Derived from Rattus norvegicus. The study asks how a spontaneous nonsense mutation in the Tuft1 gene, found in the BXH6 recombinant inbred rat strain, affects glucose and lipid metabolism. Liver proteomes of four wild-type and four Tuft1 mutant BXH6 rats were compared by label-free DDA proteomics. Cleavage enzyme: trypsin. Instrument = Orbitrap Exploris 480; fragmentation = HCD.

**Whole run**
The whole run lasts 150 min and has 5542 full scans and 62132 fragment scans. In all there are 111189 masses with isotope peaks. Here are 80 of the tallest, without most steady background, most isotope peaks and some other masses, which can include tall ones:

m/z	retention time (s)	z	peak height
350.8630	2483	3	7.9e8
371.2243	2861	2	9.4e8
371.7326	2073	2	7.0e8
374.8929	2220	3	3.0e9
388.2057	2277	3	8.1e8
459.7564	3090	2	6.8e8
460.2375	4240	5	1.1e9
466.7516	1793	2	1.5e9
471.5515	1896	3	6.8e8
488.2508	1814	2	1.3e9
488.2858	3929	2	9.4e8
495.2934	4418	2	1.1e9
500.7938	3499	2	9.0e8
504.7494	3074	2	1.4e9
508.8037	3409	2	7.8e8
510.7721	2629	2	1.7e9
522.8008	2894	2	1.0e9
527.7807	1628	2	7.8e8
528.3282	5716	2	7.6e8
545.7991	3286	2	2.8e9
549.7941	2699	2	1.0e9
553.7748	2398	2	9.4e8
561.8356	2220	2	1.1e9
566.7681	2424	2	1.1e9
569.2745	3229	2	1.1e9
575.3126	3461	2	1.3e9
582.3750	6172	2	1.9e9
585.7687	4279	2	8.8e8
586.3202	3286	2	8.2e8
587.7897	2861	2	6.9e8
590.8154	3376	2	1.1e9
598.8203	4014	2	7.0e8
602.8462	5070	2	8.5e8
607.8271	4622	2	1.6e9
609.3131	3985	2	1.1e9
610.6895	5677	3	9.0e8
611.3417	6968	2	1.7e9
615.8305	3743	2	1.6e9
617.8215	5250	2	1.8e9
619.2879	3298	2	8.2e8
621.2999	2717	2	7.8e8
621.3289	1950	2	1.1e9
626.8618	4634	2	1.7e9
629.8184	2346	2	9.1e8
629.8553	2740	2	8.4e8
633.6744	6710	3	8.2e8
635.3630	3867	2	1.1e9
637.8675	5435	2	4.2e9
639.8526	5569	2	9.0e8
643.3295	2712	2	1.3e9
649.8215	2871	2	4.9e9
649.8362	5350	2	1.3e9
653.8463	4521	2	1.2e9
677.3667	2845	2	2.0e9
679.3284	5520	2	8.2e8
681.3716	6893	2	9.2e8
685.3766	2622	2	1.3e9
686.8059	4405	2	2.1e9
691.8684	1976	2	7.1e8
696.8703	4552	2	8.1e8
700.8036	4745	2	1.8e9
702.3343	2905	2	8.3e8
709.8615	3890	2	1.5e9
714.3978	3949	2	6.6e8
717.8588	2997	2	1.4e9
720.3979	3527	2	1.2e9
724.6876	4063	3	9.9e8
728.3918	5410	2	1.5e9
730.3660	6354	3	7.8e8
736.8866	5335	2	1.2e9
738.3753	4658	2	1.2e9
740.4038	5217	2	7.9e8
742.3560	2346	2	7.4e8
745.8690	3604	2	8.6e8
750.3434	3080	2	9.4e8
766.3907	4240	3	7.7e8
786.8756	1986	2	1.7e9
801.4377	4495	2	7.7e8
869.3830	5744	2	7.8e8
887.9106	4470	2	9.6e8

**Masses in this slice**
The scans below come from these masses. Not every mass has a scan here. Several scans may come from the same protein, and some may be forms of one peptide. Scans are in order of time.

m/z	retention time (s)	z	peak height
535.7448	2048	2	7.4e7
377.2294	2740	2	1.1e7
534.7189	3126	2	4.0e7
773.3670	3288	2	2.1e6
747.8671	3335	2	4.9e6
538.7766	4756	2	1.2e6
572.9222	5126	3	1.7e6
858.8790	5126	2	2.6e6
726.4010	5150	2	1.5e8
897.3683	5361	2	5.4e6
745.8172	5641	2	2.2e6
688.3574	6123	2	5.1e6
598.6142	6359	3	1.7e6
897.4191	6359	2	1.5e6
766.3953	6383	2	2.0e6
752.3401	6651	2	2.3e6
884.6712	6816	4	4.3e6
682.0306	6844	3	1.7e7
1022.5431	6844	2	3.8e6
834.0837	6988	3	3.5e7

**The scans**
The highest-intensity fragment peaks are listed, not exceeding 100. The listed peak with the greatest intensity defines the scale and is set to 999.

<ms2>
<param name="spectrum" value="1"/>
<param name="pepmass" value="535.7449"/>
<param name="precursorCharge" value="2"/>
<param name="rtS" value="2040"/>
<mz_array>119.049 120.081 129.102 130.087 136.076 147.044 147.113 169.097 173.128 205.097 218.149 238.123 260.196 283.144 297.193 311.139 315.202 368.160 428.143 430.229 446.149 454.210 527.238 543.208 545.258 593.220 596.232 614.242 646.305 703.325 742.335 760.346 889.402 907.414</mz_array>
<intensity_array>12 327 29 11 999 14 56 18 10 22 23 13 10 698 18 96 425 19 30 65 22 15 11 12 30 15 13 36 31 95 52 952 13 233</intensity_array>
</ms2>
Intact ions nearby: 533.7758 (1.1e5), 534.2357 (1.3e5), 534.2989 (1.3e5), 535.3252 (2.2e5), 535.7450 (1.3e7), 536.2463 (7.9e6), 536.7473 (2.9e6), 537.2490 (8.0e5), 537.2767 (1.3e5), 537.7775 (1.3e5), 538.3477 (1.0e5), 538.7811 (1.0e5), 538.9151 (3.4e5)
Sequence: YFGGTDDPAK
Conf.: firm, 99%
Close rivals: none found
Assignments: 136.076 imm. Y, 760.346 y8+, 283.144 a2+, 315.202 y3+, 120.081 imm. F, 907.414 y9+, 311.139 b2+, 703.325 y7+, 430.229 y4+, 147.113 y1+, 742.335 y8-H2O+, 646.305 y6+, 545.258 y5+, 129.102 y1-H2O+, 218.149 y2+, 205.097 FG internal, 368.160 b3+, 169.097 PA internal, 297.193 y3-H2O+, 454.210 y9++, 889.402 y9-H2O+, 130.087 y1-NH3+

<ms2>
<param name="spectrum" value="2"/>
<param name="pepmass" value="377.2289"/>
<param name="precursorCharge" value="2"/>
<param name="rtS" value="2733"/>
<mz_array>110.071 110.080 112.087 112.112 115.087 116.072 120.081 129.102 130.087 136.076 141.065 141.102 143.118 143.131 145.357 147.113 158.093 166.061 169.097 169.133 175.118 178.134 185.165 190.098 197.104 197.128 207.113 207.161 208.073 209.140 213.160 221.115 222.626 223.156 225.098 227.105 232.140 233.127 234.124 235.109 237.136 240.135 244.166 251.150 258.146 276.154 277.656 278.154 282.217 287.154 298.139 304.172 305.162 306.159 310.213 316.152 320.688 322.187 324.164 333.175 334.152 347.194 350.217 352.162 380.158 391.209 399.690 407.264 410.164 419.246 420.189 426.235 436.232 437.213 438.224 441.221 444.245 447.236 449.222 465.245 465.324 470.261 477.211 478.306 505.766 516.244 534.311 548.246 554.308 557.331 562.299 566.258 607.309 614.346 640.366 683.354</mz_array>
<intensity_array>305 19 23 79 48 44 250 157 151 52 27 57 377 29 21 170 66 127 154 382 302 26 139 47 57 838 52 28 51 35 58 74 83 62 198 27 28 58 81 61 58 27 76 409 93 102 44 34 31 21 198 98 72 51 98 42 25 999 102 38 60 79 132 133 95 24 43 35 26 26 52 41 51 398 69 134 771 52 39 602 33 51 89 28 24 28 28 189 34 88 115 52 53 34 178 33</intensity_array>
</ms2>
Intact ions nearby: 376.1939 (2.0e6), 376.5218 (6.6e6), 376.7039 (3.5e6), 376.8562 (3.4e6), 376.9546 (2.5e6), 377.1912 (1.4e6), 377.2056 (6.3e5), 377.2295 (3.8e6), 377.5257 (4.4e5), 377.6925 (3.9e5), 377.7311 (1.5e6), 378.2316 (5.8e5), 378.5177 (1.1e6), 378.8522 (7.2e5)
Sequence: LVPAEPK
Conf.: good, 85%
Close rivals: none of these [speculative, 15%]
Assignments: 444.245 y4+, 640.366 y6+, 147.113 y1+, 129.102 y1-H2O+, 130.087 y1-NH3+, 185.165 a2+, 310.213 b3+, 222.626 y4++, 244.166 y2+, 213.160 b2+, 426.235 y4-H2O+, 282.217 a3+, 320.688 y6++
Further peaks fit a co-eluting peptide: LHVDPENFR (3+, m/z 376.19): 175.118 y1+, 251.150 b2+, 322.187 y2+, 350.217 b3+, 436.232 y3+, 465.245 b4+, 562.299 b5+

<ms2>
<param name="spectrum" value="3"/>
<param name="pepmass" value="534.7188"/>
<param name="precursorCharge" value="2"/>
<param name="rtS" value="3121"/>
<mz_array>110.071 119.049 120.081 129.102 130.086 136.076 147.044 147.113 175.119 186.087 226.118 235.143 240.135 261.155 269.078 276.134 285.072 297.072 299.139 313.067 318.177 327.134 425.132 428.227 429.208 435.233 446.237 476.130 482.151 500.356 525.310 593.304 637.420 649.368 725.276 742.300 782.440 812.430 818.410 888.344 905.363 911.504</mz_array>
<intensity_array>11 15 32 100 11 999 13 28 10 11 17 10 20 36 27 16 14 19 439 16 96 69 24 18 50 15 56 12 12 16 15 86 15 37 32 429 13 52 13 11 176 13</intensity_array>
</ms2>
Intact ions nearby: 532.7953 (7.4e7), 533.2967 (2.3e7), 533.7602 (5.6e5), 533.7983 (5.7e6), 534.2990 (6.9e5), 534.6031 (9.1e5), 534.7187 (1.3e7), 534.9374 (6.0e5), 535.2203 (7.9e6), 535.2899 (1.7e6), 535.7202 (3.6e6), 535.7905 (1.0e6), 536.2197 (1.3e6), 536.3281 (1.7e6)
Sequence: YYC(mmts)FQGNK
Conf.: firm, 99%
Close rivals: none found
Assignments: 136.076 imm. Y, 299.139 a2+, 742.300 y6+, 905.363 y7+, 129.102 y1-H2O+, 318.177 y3+, 593.304 y5+, 327.134 b2+, 446.237 y4+, 429.208 y4-NH3+, 261.155 y2+, 725.276 y6-NH3+, 120.081 imm. F, 147.113 y1+, 269.078 C(mmts)F-CO internal, 425.132 C(mmts)FQ internal, 297.072 C(mmts)F internal, 428.227 y4-H2O+, 313.067 YC(mmts) internal, 276.134 FQ internal, 285.072 YC(mmts)-CO internal, 476.130 b3+, 482.151 C(mmts)FQG internal, 186.087 QG internal, 888.344 y7-NH3+, 130.086 y1-NH3+

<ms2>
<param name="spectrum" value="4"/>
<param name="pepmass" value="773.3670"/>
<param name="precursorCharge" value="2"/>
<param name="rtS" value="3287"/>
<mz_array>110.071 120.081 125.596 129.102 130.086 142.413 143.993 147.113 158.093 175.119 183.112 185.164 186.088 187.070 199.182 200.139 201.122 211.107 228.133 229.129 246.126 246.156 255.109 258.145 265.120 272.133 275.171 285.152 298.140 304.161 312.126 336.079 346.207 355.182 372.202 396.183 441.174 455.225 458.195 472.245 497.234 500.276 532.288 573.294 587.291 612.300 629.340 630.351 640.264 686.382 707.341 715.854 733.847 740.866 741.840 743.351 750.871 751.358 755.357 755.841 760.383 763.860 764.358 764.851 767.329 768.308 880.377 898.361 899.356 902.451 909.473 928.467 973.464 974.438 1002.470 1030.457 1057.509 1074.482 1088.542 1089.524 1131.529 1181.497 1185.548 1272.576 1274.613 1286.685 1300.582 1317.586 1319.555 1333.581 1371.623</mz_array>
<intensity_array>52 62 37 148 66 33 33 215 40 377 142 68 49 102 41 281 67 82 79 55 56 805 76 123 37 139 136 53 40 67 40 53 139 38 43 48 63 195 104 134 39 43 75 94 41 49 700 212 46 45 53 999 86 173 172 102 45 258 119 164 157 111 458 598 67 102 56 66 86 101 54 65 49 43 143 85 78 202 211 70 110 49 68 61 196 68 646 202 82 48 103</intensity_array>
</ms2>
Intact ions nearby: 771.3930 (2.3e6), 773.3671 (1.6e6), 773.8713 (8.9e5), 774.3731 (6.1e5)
Sequence: DRGEWESLTPEAR
Conf.: firm, 99%
Close rivals: none found
Assignments: 715.854 y12++, 246.156 y2+, 1300.582 b11+, 764.851 p-NH3++, 764.358 p-H2O++, 175.119 y1+, 1088.542 y9+, 1074.482 b9+, 1274.613 y11+, 455.225 y4-NH3+, 183.112 SL-H2O internal, 272.133 b2+, 472.245 y4+, 458.195 b4+, 1371.623 b12+, 187.070 GE internal, 902.451 y8+, 573.294 y5+, 255.109 b2-NH3+, 201.122 SL internal, 441.174 b4-NH3+, 1272.576 a11+, 229.129 y2-NH3+, 707.341 y12-NH3++, 686.382 y6+, 298.140 PEA internal, 158.093 y1-NH3+, 312.126 b3-NH3+

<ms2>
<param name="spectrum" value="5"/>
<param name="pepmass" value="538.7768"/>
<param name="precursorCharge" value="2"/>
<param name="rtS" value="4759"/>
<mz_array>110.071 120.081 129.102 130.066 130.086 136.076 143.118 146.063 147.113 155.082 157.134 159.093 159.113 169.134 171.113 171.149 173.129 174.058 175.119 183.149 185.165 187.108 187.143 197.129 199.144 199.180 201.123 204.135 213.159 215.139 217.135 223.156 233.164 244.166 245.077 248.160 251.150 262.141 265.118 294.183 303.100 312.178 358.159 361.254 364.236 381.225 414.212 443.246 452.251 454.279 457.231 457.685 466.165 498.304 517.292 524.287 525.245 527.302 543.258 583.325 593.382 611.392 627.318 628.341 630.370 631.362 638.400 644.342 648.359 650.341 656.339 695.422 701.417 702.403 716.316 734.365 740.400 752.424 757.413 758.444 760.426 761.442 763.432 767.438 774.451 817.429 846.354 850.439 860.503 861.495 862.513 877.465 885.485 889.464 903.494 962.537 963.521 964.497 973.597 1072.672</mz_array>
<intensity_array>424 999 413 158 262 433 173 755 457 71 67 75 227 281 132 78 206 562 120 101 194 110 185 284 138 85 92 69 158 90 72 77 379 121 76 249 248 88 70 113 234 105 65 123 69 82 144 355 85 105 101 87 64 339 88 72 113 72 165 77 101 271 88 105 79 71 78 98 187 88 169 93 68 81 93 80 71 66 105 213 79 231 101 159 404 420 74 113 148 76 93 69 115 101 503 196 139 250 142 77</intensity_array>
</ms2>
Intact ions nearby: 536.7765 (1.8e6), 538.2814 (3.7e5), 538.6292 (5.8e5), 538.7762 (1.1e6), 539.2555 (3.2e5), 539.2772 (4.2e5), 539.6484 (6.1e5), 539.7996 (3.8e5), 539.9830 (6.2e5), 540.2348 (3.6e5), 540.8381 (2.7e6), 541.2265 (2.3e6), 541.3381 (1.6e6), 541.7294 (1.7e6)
Sequence: (ac)-MEYLHITK
Conf.: firm, 99%
Close rivals: none found
Assignments: 146.063 a1+, 174.058 b1+, 903.494 y7+, 147.113 y1+, 136.076 imm. Y, 110.071 imm. H, 129.102 y1-H2O+, 774.451 y6+, 443.246 y7-H2O++, 498.304 y4+, 611.392 y5+, 130.086 y1-NH3+, 248.160 y2+, 303.100 b2+, 543.258 EYLH internal, 414.212 YLH internal, 885.485 y7-H2O+, 593.382 y5-H2O+, 452.251 y7++, 527.302 YLHI internal, 364.236 LHI internal, 466.165 b3+

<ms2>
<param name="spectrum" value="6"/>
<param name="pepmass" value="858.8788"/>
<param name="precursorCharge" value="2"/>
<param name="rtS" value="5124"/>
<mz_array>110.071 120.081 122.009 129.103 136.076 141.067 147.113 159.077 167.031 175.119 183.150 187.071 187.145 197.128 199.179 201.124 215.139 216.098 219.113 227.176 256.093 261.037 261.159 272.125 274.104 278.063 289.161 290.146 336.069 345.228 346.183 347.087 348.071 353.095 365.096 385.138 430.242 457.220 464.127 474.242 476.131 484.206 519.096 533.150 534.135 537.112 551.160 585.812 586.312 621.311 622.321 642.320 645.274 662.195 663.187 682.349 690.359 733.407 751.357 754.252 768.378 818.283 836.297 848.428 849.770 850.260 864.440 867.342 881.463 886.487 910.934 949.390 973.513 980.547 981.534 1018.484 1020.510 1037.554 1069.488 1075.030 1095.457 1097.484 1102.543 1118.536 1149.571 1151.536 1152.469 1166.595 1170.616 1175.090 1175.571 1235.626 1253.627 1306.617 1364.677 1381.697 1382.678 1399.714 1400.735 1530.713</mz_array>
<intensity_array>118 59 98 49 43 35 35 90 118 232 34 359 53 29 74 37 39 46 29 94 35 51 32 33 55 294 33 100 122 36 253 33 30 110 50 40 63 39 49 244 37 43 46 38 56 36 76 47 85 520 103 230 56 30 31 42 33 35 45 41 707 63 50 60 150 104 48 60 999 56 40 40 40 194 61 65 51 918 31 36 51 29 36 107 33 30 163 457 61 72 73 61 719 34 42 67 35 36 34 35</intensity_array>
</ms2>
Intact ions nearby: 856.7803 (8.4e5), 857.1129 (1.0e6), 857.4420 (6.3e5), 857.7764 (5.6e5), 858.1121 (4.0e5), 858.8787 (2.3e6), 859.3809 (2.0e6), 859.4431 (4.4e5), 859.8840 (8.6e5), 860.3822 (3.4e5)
Sequence: GEC(mmts)QSEGVLFFQGNR
Conf.: firm, 99%
Close rivals: none found
Assignments: 881.463 y7+, 1037.554 y9+, 1253.627 y11+, 768.378 y6+, 621.311 y5+, 1166.595 y10+, 187.071 b2+, 278.063 C(mmts)Q internal, 346.183 y3+, 474.242 y4+, 175.119 y1+, 336.069 b3+, 159.077 a2+, 551.160 b5+, 1381.697 y12+, 818.283 b8-H2O+, 1235.626 y11-H2O+, 120.081 imm. F, 534.135 b5-NH3+, 274.104 SEG internal, 365.096 C(mmts)QS internal, 836.297 b8+, 464.127 b4+, 864.440 y7-NH3+, 216.098 QS internal, 751.357 y6-NH3+, 457.220 y4-NH3+, 533.150 b5-H2O+, 256.093 SEG-H2O internal, 347.087 C(mmts)QS-H2O internal, 289.161 y2+, 1149.571 y10-NH3+, 261.159 LF internal, 662.195 b6-H2O+

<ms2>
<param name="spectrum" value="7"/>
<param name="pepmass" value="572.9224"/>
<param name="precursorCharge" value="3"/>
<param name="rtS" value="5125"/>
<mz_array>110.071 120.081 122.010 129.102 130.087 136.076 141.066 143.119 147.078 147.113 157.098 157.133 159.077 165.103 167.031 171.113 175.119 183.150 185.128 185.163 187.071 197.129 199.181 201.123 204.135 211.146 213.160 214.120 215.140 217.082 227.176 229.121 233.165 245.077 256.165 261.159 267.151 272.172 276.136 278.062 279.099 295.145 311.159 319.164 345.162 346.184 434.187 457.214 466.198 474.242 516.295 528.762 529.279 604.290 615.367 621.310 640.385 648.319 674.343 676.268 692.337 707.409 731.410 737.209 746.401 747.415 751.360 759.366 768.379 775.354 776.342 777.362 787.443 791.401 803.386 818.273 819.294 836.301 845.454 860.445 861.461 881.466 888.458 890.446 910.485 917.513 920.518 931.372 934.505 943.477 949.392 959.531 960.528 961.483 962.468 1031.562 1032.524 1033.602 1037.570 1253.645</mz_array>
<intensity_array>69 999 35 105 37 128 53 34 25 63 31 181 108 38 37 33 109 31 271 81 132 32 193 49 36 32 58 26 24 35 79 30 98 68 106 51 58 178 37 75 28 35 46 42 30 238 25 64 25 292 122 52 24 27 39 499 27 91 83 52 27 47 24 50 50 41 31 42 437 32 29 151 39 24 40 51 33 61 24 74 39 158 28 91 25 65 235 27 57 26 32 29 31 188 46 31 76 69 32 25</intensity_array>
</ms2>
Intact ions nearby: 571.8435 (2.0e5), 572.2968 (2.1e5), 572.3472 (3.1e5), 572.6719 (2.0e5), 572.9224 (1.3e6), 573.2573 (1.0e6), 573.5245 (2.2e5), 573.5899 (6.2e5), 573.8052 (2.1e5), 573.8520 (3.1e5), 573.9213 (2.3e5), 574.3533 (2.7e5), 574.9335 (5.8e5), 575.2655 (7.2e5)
Same neutral mass as scan 6, in a different charge state and at about the same time. The peaks in common include that scan's b8+, y1+, y3+, y4+, y5+, y6+, y7+ and y11+.
Sequence: GEC(mmts)QSEGVLFFQGNR
Conf.: firm, 99%
Close rivals: none found
Assignments: 120.081 imm. F, 621.310 y5+, 768.379 y6+, 474.242 y4+, 346.184 y3+, 881.466 y7+, 187.071 b2+, 175.119 y1+, 159.077 a2+, 129.102 GV-CO internal, 233.165 LF-CO internal, 278.062 C(mmts)Q internal, 457.214 y4-NH3+, 836.301 b8+, 267.151 FF-CO internal, 213.160 VL internal, 818.273 b8-H2O+, 261.159 LF internal, 311.159 y5++, 276.136 FQ internal, 217.082 SE internal, 295.145 FF internal, 157.098 GV internal, 751.360 y6-NH3+, 604.290 y5-NH3+, 931.372 b9-H2O+, 1253.645 y11+

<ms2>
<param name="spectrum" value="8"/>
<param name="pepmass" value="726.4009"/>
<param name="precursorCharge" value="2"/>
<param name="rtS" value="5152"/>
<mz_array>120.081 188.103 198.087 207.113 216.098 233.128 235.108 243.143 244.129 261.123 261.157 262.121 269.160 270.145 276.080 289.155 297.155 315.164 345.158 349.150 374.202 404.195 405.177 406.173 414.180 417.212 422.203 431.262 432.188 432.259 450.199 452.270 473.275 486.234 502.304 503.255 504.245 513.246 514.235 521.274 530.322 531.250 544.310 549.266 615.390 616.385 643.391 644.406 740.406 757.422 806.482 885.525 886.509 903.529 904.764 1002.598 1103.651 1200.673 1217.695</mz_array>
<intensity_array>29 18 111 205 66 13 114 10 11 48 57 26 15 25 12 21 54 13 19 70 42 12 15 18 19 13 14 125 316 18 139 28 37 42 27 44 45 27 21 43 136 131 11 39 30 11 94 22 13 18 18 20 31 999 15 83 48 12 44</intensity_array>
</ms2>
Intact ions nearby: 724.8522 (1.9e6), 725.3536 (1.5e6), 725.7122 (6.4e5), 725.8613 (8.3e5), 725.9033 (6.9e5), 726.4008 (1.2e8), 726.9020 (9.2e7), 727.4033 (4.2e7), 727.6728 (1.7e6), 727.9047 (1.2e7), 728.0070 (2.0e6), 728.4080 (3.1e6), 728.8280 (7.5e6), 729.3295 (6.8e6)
Sequence: SFNTVPYIVGINK
Conf.: firm, 99%
Close rivals: none found
Assignments: 903.529 y8+, 432.188 b4-H2O+, 207.113 a2+, 450.199 b4+, 530.322 y5+, 531.250 b5-H2O+, 431.262 y4+, 235.108 b2+, 198.087 NT-H2O internal, 1002.598 y9+, 349.150 b3+, 216.098 NT internal, 261.157 y2+, 297.155 NTV-H2O internal, 1103.651 y10+, 261.123 PY internal, 1217.695 y11+, 521.274 a5+, 549.266 b5+, 473.275 VPYI internal, 886.509 y8-NH3+, 120.081 imm. F, 452.270 y8++, 262.121 FN internal, 188.103 NT-CO internal, 806.482 y7+, 422.203 a4+, 315.164 NTV internal, 233.128 PY-CO internal, 1200.673 y11-NH3+, 244.129 y2-NH3+, 243.143 y2-H2O+

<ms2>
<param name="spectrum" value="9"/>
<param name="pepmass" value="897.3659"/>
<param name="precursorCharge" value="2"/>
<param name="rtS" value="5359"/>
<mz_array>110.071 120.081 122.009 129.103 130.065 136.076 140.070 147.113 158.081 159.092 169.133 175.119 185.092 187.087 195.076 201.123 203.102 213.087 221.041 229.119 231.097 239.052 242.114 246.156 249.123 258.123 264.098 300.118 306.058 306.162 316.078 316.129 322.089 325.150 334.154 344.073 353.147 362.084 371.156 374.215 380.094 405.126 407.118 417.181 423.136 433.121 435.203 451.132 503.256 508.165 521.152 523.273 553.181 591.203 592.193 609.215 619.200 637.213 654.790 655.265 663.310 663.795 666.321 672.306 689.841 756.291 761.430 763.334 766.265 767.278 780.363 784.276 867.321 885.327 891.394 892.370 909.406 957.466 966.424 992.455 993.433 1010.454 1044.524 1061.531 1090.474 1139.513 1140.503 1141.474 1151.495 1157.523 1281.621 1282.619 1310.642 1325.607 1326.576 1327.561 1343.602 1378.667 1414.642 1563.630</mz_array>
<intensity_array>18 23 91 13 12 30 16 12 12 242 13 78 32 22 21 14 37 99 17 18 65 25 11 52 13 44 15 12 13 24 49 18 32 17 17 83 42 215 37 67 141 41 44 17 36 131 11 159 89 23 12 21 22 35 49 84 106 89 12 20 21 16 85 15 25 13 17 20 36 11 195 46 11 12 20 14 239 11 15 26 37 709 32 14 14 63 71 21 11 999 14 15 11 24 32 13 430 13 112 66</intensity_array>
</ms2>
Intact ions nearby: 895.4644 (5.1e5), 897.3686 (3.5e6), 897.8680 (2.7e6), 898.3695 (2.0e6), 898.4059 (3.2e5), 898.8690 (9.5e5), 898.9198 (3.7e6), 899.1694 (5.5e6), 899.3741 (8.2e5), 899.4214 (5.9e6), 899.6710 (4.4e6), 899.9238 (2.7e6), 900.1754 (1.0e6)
Sequence: ETC(mmts)AWFTENYEQAR
Conf.: firm, 99%
Close rivals: none found
Assignments: 1157.523 y9+, 1010.454 y8+, 1343.602 y10+, 159.092 imm. W, 909.406 y7+, 362.084 b3-H2O+, 780.363 y6+, 451.132 b4+, 380.094 b3+, 433.121 b4-H2O+, 1414.642 y11+, 619.200 b5-H2O+, 213.087 b2-H2O+, 503.256 y4+, 637.213 b5+, 666.321 y5+, 609.215 a5+, 175.119 y1+, 1140.503 y9-NH3+, 374.215 y3+, 1563.630 y12+, 231.097 b2+, 1139.513 y9-H2O+, 246.156 y2+, 784.276 b6+, 258.123 AW internal, 407.118 C(mmts)AW internal, 203.102 a2+, 993.433 y8-NH3+, 766.265 b6-H2O+, 423.136 a4+, 322.089 TC(mmts)A internal, 1326.576 y10-NH3+, 136.076 imm. Y, 306.162 WF-CO internal, 120.081 imm. F, 508.165 TC(mmts)AW internal, 763.334 y6-NH3+, 891.394 y7-H2O+, 221.041 C(mmts)A internal, 334.154 WF internal, 663.795 y10-NH3++, 672.306 y10++, 249.123 FT internal, 885.327 b7+, 435.203 WFT internal, 867.321 b7-H2O+

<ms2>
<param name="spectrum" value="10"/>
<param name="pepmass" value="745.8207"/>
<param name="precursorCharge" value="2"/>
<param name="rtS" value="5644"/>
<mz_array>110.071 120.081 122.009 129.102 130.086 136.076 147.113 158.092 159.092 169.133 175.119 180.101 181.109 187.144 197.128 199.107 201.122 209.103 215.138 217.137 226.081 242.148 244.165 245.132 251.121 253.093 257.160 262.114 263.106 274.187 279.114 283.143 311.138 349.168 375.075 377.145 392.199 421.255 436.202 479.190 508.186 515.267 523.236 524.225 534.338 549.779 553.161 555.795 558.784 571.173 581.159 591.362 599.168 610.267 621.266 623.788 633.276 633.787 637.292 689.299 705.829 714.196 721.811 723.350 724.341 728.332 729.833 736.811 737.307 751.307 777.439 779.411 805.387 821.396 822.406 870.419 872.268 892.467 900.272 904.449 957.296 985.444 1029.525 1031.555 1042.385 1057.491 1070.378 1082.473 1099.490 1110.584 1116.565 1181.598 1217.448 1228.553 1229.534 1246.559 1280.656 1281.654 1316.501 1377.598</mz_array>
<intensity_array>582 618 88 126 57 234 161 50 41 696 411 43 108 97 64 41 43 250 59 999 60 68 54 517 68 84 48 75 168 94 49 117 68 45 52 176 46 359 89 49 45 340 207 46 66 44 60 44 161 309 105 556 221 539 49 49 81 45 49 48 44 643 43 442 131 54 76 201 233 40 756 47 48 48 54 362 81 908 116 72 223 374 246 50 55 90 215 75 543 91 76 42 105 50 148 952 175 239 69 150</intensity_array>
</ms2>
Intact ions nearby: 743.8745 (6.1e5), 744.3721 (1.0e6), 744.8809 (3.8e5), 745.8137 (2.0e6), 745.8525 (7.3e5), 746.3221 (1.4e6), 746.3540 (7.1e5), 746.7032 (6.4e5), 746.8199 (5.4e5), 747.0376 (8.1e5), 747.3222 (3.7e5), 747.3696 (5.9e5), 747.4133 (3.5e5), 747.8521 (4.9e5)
Sequence: (pyro)-QNC(mmts)SHDWGIFVR
Conf.: firm, 99%
Close rivals: none found
Assignments: 892.467 y7+, 777.439 y6+, 714.196 b6+, 120.081 imm. F, 110.071 imm. H, 591.362 y5+, 175.119 y1+, 421.255 y3+, 515.267 y8++, 571.173 a5+, 1029.525 y8+, 737.307 p-NH3++, 957.296 b8+, 599.168 b5+, 1070.378 b9+, 736.811 p-H2O++, 558.784 y9++, 900.272 b7+, 1217.448 b10+, 581.159 b5-H2O+, 274.187 y2+, 253.093 HD internal, 633.276 y10++, 1116.565 y9+, 534.338 y4+, 226.081 b2+, 1042.385 a9+, 375.075 b3+, 158.092 y1-NH3+, 257.160 y2-NH3+, 549.779 y9-H2O++, 159.092 imm. W
Further peaks fit a co-eluting peptide: LMFNDFLSSSSDK (2+, m/z 745.85): 147.113 y1+, 245.132 b2+, 349.168 y3+, 392.199 b3+, 436.202 y4+, 523.236 y5+, 610.267 y6+, 621.266 b5+, 723.350 y7+, 870.419 y8+, 985.444 y9+, 1099.490 y10+, 1246.559 y11+, 1377.598 y12+

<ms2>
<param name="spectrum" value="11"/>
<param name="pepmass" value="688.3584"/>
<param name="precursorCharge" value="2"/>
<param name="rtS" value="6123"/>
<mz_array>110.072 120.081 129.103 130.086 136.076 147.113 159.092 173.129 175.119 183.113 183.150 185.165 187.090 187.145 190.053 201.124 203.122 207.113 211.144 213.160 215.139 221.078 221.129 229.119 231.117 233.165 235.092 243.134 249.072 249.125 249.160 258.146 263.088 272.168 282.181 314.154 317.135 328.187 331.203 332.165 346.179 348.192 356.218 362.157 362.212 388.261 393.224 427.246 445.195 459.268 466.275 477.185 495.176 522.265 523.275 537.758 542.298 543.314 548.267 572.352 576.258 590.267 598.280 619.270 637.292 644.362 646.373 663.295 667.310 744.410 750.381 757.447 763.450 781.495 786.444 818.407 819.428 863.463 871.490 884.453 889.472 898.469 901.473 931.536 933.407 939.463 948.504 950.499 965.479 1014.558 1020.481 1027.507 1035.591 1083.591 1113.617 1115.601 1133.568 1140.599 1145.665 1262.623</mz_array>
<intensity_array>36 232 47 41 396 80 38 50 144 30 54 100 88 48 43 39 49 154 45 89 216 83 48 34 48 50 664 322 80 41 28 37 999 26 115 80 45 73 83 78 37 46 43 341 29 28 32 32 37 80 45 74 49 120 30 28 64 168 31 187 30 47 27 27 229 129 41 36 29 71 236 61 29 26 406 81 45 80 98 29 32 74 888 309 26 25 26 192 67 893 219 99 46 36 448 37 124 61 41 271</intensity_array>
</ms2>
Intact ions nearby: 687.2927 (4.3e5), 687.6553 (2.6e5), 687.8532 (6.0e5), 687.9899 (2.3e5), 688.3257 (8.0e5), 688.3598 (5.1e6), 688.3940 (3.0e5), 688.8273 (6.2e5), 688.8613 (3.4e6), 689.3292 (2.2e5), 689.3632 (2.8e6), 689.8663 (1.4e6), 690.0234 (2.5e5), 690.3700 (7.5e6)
Sequence: IC(mmts)VLDVDLQGVR
Conf.: firm, 99%
Close rivals: none found
Assignments: 263.088 b2+, 1014.558 y9+, 901.473 y8+, 235.092 a2+, 1113.617 y10+, 786.444 y7+, 362.157 b3+, 1262.623 y11+, 572.352 y5+, 175.119 y1+, 185.165 VL-CO internal, 213.160 VL internal, 221.078 C(mmts)V-CO internal, 249.072 C(mmts)V internal, 459.268 y4+, 477.185 C(mmts)VLD internal, 328.187 VLD internal, 590.267 b5+, 201.124 LD-CO internal, 229.119 LD internal, 884.453 y8-NH3+

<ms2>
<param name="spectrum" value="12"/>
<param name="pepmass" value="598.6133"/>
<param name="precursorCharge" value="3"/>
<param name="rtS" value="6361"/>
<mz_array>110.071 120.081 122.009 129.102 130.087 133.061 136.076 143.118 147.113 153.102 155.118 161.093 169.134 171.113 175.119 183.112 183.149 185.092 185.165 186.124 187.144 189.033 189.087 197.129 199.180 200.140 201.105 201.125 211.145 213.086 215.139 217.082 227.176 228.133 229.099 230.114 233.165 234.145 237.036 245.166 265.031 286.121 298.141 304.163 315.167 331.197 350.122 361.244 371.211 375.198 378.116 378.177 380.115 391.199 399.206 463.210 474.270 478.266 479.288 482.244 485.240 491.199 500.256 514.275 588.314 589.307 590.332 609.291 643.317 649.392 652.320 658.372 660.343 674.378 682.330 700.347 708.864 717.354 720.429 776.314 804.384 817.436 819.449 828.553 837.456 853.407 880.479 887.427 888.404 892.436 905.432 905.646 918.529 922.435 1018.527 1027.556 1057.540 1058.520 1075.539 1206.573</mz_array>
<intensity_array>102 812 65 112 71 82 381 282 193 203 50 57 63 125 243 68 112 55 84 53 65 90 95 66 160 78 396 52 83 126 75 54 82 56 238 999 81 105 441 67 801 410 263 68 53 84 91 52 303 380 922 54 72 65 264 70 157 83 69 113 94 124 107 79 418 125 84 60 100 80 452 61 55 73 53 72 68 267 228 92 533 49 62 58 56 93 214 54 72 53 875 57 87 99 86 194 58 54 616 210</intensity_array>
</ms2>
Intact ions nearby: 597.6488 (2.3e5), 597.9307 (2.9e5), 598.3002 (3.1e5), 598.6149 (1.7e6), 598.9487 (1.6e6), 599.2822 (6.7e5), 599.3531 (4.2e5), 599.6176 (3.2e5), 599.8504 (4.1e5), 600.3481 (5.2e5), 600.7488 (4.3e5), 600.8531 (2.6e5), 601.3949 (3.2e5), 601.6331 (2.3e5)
Sequence: DC(mmts)LIPMGITSENVAER
Conf.: firm, 99%
Close rivals: none found
Assignments: 378.116 b3+, 905.432 y8+, 265.031 b2+, 1075.539 y10+, 804.384 y7+, 652.320 y12++, 237.036 a2+, 588.314 y5+, 286.121 PMG internal, 201.105 PM-CO internal, 375.198 y3+, 143.118 GI-CO internal, 717.354 y6+, 399.206 IPMG internal, 175.119 y1+, 229.099 PM internal, 1206.573 y11+, 199.180 LI-CO internal, 474.270 y4+, 171.113 GI internal, 491.199 b4+, 183.149 IP-CO internal, 500.256 PMGIT internal, 643.317 y12-H2O++, 189.087 TS internal, 776.314 b7+, 350.122 a3+, 1018.527 y9+, 211.145 IP internal, 227.176 LI internal, 215.139 IT internal, 888.404 y8-NH3+, 700.347 y13-NH3++, 304.163 y2+, 708.864 y13++, 197.129 IT-H2O internal, 187.144 IT-CO internal, 1057.540 y10-H2O+, 161.093 TS-CO internal, 1058.520 y10-NH3+, 887.427 y8-H2O+, 217.082 SE internal

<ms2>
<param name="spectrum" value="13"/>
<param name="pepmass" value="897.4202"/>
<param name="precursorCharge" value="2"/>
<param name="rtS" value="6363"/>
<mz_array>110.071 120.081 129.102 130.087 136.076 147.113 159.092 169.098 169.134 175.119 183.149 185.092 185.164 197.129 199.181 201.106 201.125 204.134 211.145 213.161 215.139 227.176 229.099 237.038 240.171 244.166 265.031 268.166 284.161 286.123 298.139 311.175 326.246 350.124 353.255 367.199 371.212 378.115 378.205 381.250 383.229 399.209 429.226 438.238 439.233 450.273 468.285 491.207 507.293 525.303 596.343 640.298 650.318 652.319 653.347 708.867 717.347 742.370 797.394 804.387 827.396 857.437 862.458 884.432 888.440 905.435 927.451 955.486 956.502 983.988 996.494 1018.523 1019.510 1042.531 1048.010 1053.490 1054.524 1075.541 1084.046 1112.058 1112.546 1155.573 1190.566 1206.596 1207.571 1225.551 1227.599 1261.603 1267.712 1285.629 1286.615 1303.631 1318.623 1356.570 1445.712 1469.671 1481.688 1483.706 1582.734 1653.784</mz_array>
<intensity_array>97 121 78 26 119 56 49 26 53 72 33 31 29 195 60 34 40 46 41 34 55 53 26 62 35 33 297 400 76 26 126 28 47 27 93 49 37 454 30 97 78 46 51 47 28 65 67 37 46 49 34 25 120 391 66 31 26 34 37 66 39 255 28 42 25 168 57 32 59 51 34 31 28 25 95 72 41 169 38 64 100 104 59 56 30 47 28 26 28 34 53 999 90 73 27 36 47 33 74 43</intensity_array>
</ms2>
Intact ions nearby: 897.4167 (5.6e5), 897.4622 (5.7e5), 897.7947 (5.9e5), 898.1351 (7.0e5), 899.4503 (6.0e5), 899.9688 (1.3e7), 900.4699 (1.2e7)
Same neutral mass as scan 12, in a different charge state and at about the same time. The peaks in common include that scan's y6+, y7+, y8+, y9+, y10+, y11+, y12++ and y13++.
Sequence: DC(mmts)LIPMGITSENVAER
Conf.: firm, 99%
Close rivals: none found
Assignments: 1303.631 y12+, 378.115 b3+, 652.319 y12++, 265.031 b2+, 1075.541 y10+, 905.435 y8+, 175.119 y1+, 804.387 y7+, 237.038 a2+, 1206.596 y11+, 1286.615 y12-NH3+, 399.209 IPMG internal, 491.207 b4+, 1285.629 y12-H2O+, 708.867 y13++, 1018.523 y9+, 350.124 a3+, 717.347 y6+, 286.123 PMG internal

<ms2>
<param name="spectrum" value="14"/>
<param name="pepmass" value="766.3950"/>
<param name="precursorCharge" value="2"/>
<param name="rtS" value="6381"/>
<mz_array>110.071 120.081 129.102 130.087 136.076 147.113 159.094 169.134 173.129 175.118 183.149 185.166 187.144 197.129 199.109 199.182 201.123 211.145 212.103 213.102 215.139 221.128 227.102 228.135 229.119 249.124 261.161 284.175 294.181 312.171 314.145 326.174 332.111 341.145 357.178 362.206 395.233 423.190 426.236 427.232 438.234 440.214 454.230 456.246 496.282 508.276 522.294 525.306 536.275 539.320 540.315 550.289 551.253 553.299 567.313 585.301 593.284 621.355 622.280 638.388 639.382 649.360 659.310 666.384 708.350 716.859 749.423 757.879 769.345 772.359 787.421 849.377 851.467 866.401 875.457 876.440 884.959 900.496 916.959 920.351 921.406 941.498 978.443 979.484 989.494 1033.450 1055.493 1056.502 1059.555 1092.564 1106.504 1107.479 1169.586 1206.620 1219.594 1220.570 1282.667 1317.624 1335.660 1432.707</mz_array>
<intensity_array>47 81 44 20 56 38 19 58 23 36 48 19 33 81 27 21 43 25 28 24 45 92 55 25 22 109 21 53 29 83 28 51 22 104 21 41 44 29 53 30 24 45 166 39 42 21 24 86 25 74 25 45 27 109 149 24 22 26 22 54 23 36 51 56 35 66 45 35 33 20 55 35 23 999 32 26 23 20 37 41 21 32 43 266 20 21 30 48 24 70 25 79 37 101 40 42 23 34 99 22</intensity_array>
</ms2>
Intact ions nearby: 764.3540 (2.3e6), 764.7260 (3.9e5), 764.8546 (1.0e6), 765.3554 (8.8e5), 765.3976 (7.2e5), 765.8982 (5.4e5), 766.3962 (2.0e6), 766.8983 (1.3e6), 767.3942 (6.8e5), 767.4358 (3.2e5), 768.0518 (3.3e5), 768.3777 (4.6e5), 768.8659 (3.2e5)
Sequence: VPENLLPFAVQC(mmts)R
Conf.: firm, 99%
Close rivals: none found
Assignments: 866.401 y7+, 979.484 y8+, 454.230 PENL internal, 567.313 PENLL internal, 553.299 b5+, 341.145 PEN internal, 1206.620 y10+, 1335.660 y11+, 525.306 a5+, 197.129 b2+, 120.081 imm. F, 1092.564 y9+, 716.859 y12++, 169.134 a2+, 666.384 b6+, 227.102 PE internal, 638.388 a6+, 326.174 b3+, 183.149 LP-CO internal, 440.214 b4+, 649.360 b6-NH3+, 175.118 y1+, 708.350 y12-NH3++, 849.377 y7-NH3+, 757.879 p-NH3++, 769.345 y6+, 423.190 b4-NH3+, 199.109 PE-CO internal, 536.275 b5-NH3+, 228.135 NL internal, 211.145 LP internal, 1432.707 y12+, 622.280 y5+, 357.178 ENL internal

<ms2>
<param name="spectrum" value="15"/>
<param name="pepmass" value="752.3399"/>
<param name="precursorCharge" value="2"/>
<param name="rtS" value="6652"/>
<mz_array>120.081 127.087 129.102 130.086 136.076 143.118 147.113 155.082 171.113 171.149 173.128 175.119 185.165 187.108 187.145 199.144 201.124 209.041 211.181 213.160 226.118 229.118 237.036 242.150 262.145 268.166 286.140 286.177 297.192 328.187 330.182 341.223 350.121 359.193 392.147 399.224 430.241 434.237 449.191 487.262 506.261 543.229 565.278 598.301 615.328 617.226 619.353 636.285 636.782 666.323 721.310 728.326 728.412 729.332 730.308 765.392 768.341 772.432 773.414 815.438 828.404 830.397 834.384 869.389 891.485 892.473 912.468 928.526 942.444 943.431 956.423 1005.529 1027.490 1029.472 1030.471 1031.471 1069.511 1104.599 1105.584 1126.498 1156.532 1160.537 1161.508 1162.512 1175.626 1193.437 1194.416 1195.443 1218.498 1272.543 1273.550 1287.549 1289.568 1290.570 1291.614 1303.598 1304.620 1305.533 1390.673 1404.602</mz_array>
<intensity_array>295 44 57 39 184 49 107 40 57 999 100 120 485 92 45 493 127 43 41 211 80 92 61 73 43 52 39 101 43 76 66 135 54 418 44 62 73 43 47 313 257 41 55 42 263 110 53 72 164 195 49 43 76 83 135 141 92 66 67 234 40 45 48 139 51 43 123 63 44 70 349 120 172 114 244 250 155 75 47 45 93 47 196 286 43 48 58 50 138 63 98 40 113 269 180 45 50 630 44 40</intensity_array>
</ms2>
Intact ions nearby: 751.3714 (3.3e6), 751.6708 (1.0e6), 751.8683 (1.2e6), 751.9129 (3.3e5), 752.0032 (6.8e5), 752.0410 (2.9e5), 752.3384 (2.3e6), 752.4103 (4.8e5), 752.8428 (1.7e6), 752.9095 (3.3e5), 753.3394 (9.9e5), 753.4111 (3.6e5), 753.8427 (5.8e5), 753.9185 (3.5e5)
Sequence: VVSC(mmts)LSTC(mmts)IFPDK
Conf.: firm, 99%
Close rivals: none found
Assignments: 171.149 a2+, 1305.533 y11+, 199.144 b2+, 359.193 y3+, 956.423 y8+, 120.081 imm. F, 506.261 y4+, 1069.511 y9+, 869.389 y7+, 1218.498 y10+, 147.113 y1+, 286.177 b3+, 768.341 y6+, 129.102 y1-H2O+, 350.121 SC(mmts)L internal, 268.166 b3-H2O+, 449.191 VSC(mmts)L internal, 1404.602 y12+, 130.086 y1-NH3+

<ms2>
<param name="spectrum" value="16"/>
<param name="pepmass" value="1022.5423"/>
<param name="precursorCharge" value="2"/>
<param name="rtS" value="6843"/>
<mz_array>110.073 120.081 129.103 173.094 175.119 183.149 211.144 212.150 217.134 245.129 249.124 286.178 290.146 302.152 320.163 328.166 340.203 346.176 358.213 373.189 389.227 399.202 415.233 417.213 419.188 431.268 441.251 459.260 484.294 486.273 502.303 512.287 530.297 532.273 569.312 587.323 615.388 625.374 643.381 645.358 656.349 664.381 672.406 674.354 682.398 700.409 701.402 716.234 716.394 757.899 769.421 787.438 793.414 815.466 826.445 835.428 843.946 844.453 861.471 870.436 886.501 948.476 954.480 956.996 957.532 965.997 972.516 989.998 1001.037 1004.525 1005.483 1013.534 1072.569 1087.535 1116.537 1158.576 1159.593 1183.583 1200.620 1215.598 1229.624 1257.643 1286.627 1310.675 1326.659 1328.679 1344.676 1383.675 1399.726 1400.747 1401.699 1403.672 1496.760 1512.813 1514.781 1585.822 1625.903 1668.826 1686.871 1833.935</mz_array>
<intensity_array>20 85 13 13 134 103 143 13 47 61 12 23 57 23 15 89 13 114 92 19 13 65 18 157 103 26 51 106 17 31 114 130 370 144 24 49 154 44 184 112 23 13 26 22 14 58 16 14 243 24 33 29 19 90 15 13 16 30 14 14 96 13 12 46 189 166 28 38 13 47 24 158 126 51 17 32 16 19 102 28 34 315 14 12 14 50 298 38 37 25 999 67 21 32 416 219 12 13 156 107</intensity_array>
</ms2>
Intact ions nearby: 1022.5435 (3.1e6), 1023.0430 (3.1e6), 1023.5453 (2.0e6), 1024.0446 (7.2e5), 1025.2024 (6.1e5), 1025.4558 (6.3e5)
Sequence: LPFTALGSGQDAAVALLEDR
Conf.: firm, 99%
Close rivals: none found
Assignments: 1401.699 y14+, 1514.781 y15+, 530.297 b5+, 1257.643 y12+, 1344.676 y13+, 716.394 y6+, 1585.822 y16+, 957.532 y9+, 643.381 b6+, 965.997 y19++, 1013.534 p-H2O++, 417.213 PFTA internal, 1686.871 y17+, 615.388 a6+, 532.273 y4+, 211.144 b2+, 175.119 y1+, 512.287 b5-H2O+, 1072.569 y10+, 346.176 PFT internal, 502.303 a5+, 645.358 y5+, 1833.935 y18+, 459.260 b4+, 183.149 a2+, 419.188 y3+, 1200.620 y11+, 886.501 y8+, 358.213 b3+, 815.466 y7+, 328.166 PFT-H2O internal, 120.081 imm. F, 245.129 PF internal, 700.409 b7+, 290.146 y2+, 441.251 b4-H2O+, 1087.535 b11+, 1328.679 b14+, 587.323 PFTALG internal, 217.134 PF-CO internal, 956.996 y19-H2O++, 625.374 b6-H2O+, 1383.675 y14-H2O+, 1399.726 b15+, 1229.624 b13+, 769.421 b8-H2O+, 1158.576 b12+, 1512.813 b16+, 844.453 b9+, 787.438 b8+, 972.516 b10+, 431.268 a4+, 672.406 a7+, 757.899 y15++, 302.152 FTA-H2O internal, 286.178 TAL internal, 1496.760 y15-H2O+, 1183.583 y11-NH3+, 793.414 y16++, 843.946 y17++, 320.163 FTA internal, 826.445 b9-H2O+, 682.398 b7-H2O+, 1326.659 y13-H2O+, 835.428 y17-NH3++, 340.203 b3-H2O+, 173.094 TA internal, 249.124 FT internal, 1625.903 b17+, 1310.675 b14-H2O+

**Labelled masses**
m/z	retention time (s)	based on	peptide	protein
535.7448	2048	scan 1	YFGGTDDPAK	Ces1d
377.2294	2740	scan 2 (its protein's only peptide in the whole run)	LVPAEPK	Adamts1 (rests on one peptide)
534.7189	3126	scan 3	YYC(mmts)FQGNK	Hpx
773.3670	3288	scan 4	DRGEWESLTPEAR	Ube4a
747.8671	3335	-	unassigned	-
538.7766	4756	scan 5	(ac)-MEYLHITK	Abhd1
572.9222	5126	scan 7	GEC(mmts)QSEGVLFFQGNR	Hpx
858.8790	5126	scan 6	GEC(mmts)QSEGVLFFQGNR	Hpx
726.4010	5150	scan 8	SFNTVPYIVGINK	Ces1d
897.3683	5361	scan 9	ETC(mmts)AWFTENYEQAR	Gfus
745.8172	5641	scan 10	(pyro)-QNC(mmts)SHDWGIFVR	Rig1
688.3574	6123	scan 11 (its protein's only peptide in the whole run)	IC(mmts)VLDVDLQGVR	Guk1 (rests on one peptide)
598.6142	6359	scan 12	DC(mmts)LIPMGITSENVAER	Acaa1a (or a close relative)
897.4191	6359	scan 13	DC(mmts)LIPMGITSENVAER	Acaa1a (or a close relative)
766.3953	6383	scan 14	VPENLLPFAVQC(mmts)R	Ube4a
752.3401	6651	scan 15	VVSC(mmts)LSTC(mmts)IFPDK	Gfus
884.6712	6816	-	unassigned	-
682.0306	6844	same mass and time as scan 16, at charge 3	LPFTALGSGQDAAVALLEDR	Psmb10
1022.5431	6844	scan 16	LPFTALGSGQDAAVALLEDR	Psmb10
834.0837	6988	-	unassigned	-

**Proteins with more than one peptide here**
- Scans 1 and 8: 2 peptides of Carboxylesterase 1D (Ces1d, P16303). These scans cover residues 339-351 and 401-410 of its 565 residues.
- Scans 3, 6 and 7: 2 peptides of Hemopexin (Hpx, P20059). These scans cover residues 151-165 and 197-204 of its 460 residues.
- Scans 4 and 14: 2 peptides of Ubiquitin conjugation factor E4 A (Ube4a, Q6P7A2). These scans cover residues 191-203 and 817-829 of its 1066 residues.
- Scans 9 and 15: 2 peptides of GDP-L-fucose synthase (Gfus, G3V762). These scans cover residues 109-121 and 337-350 of its 351 residues.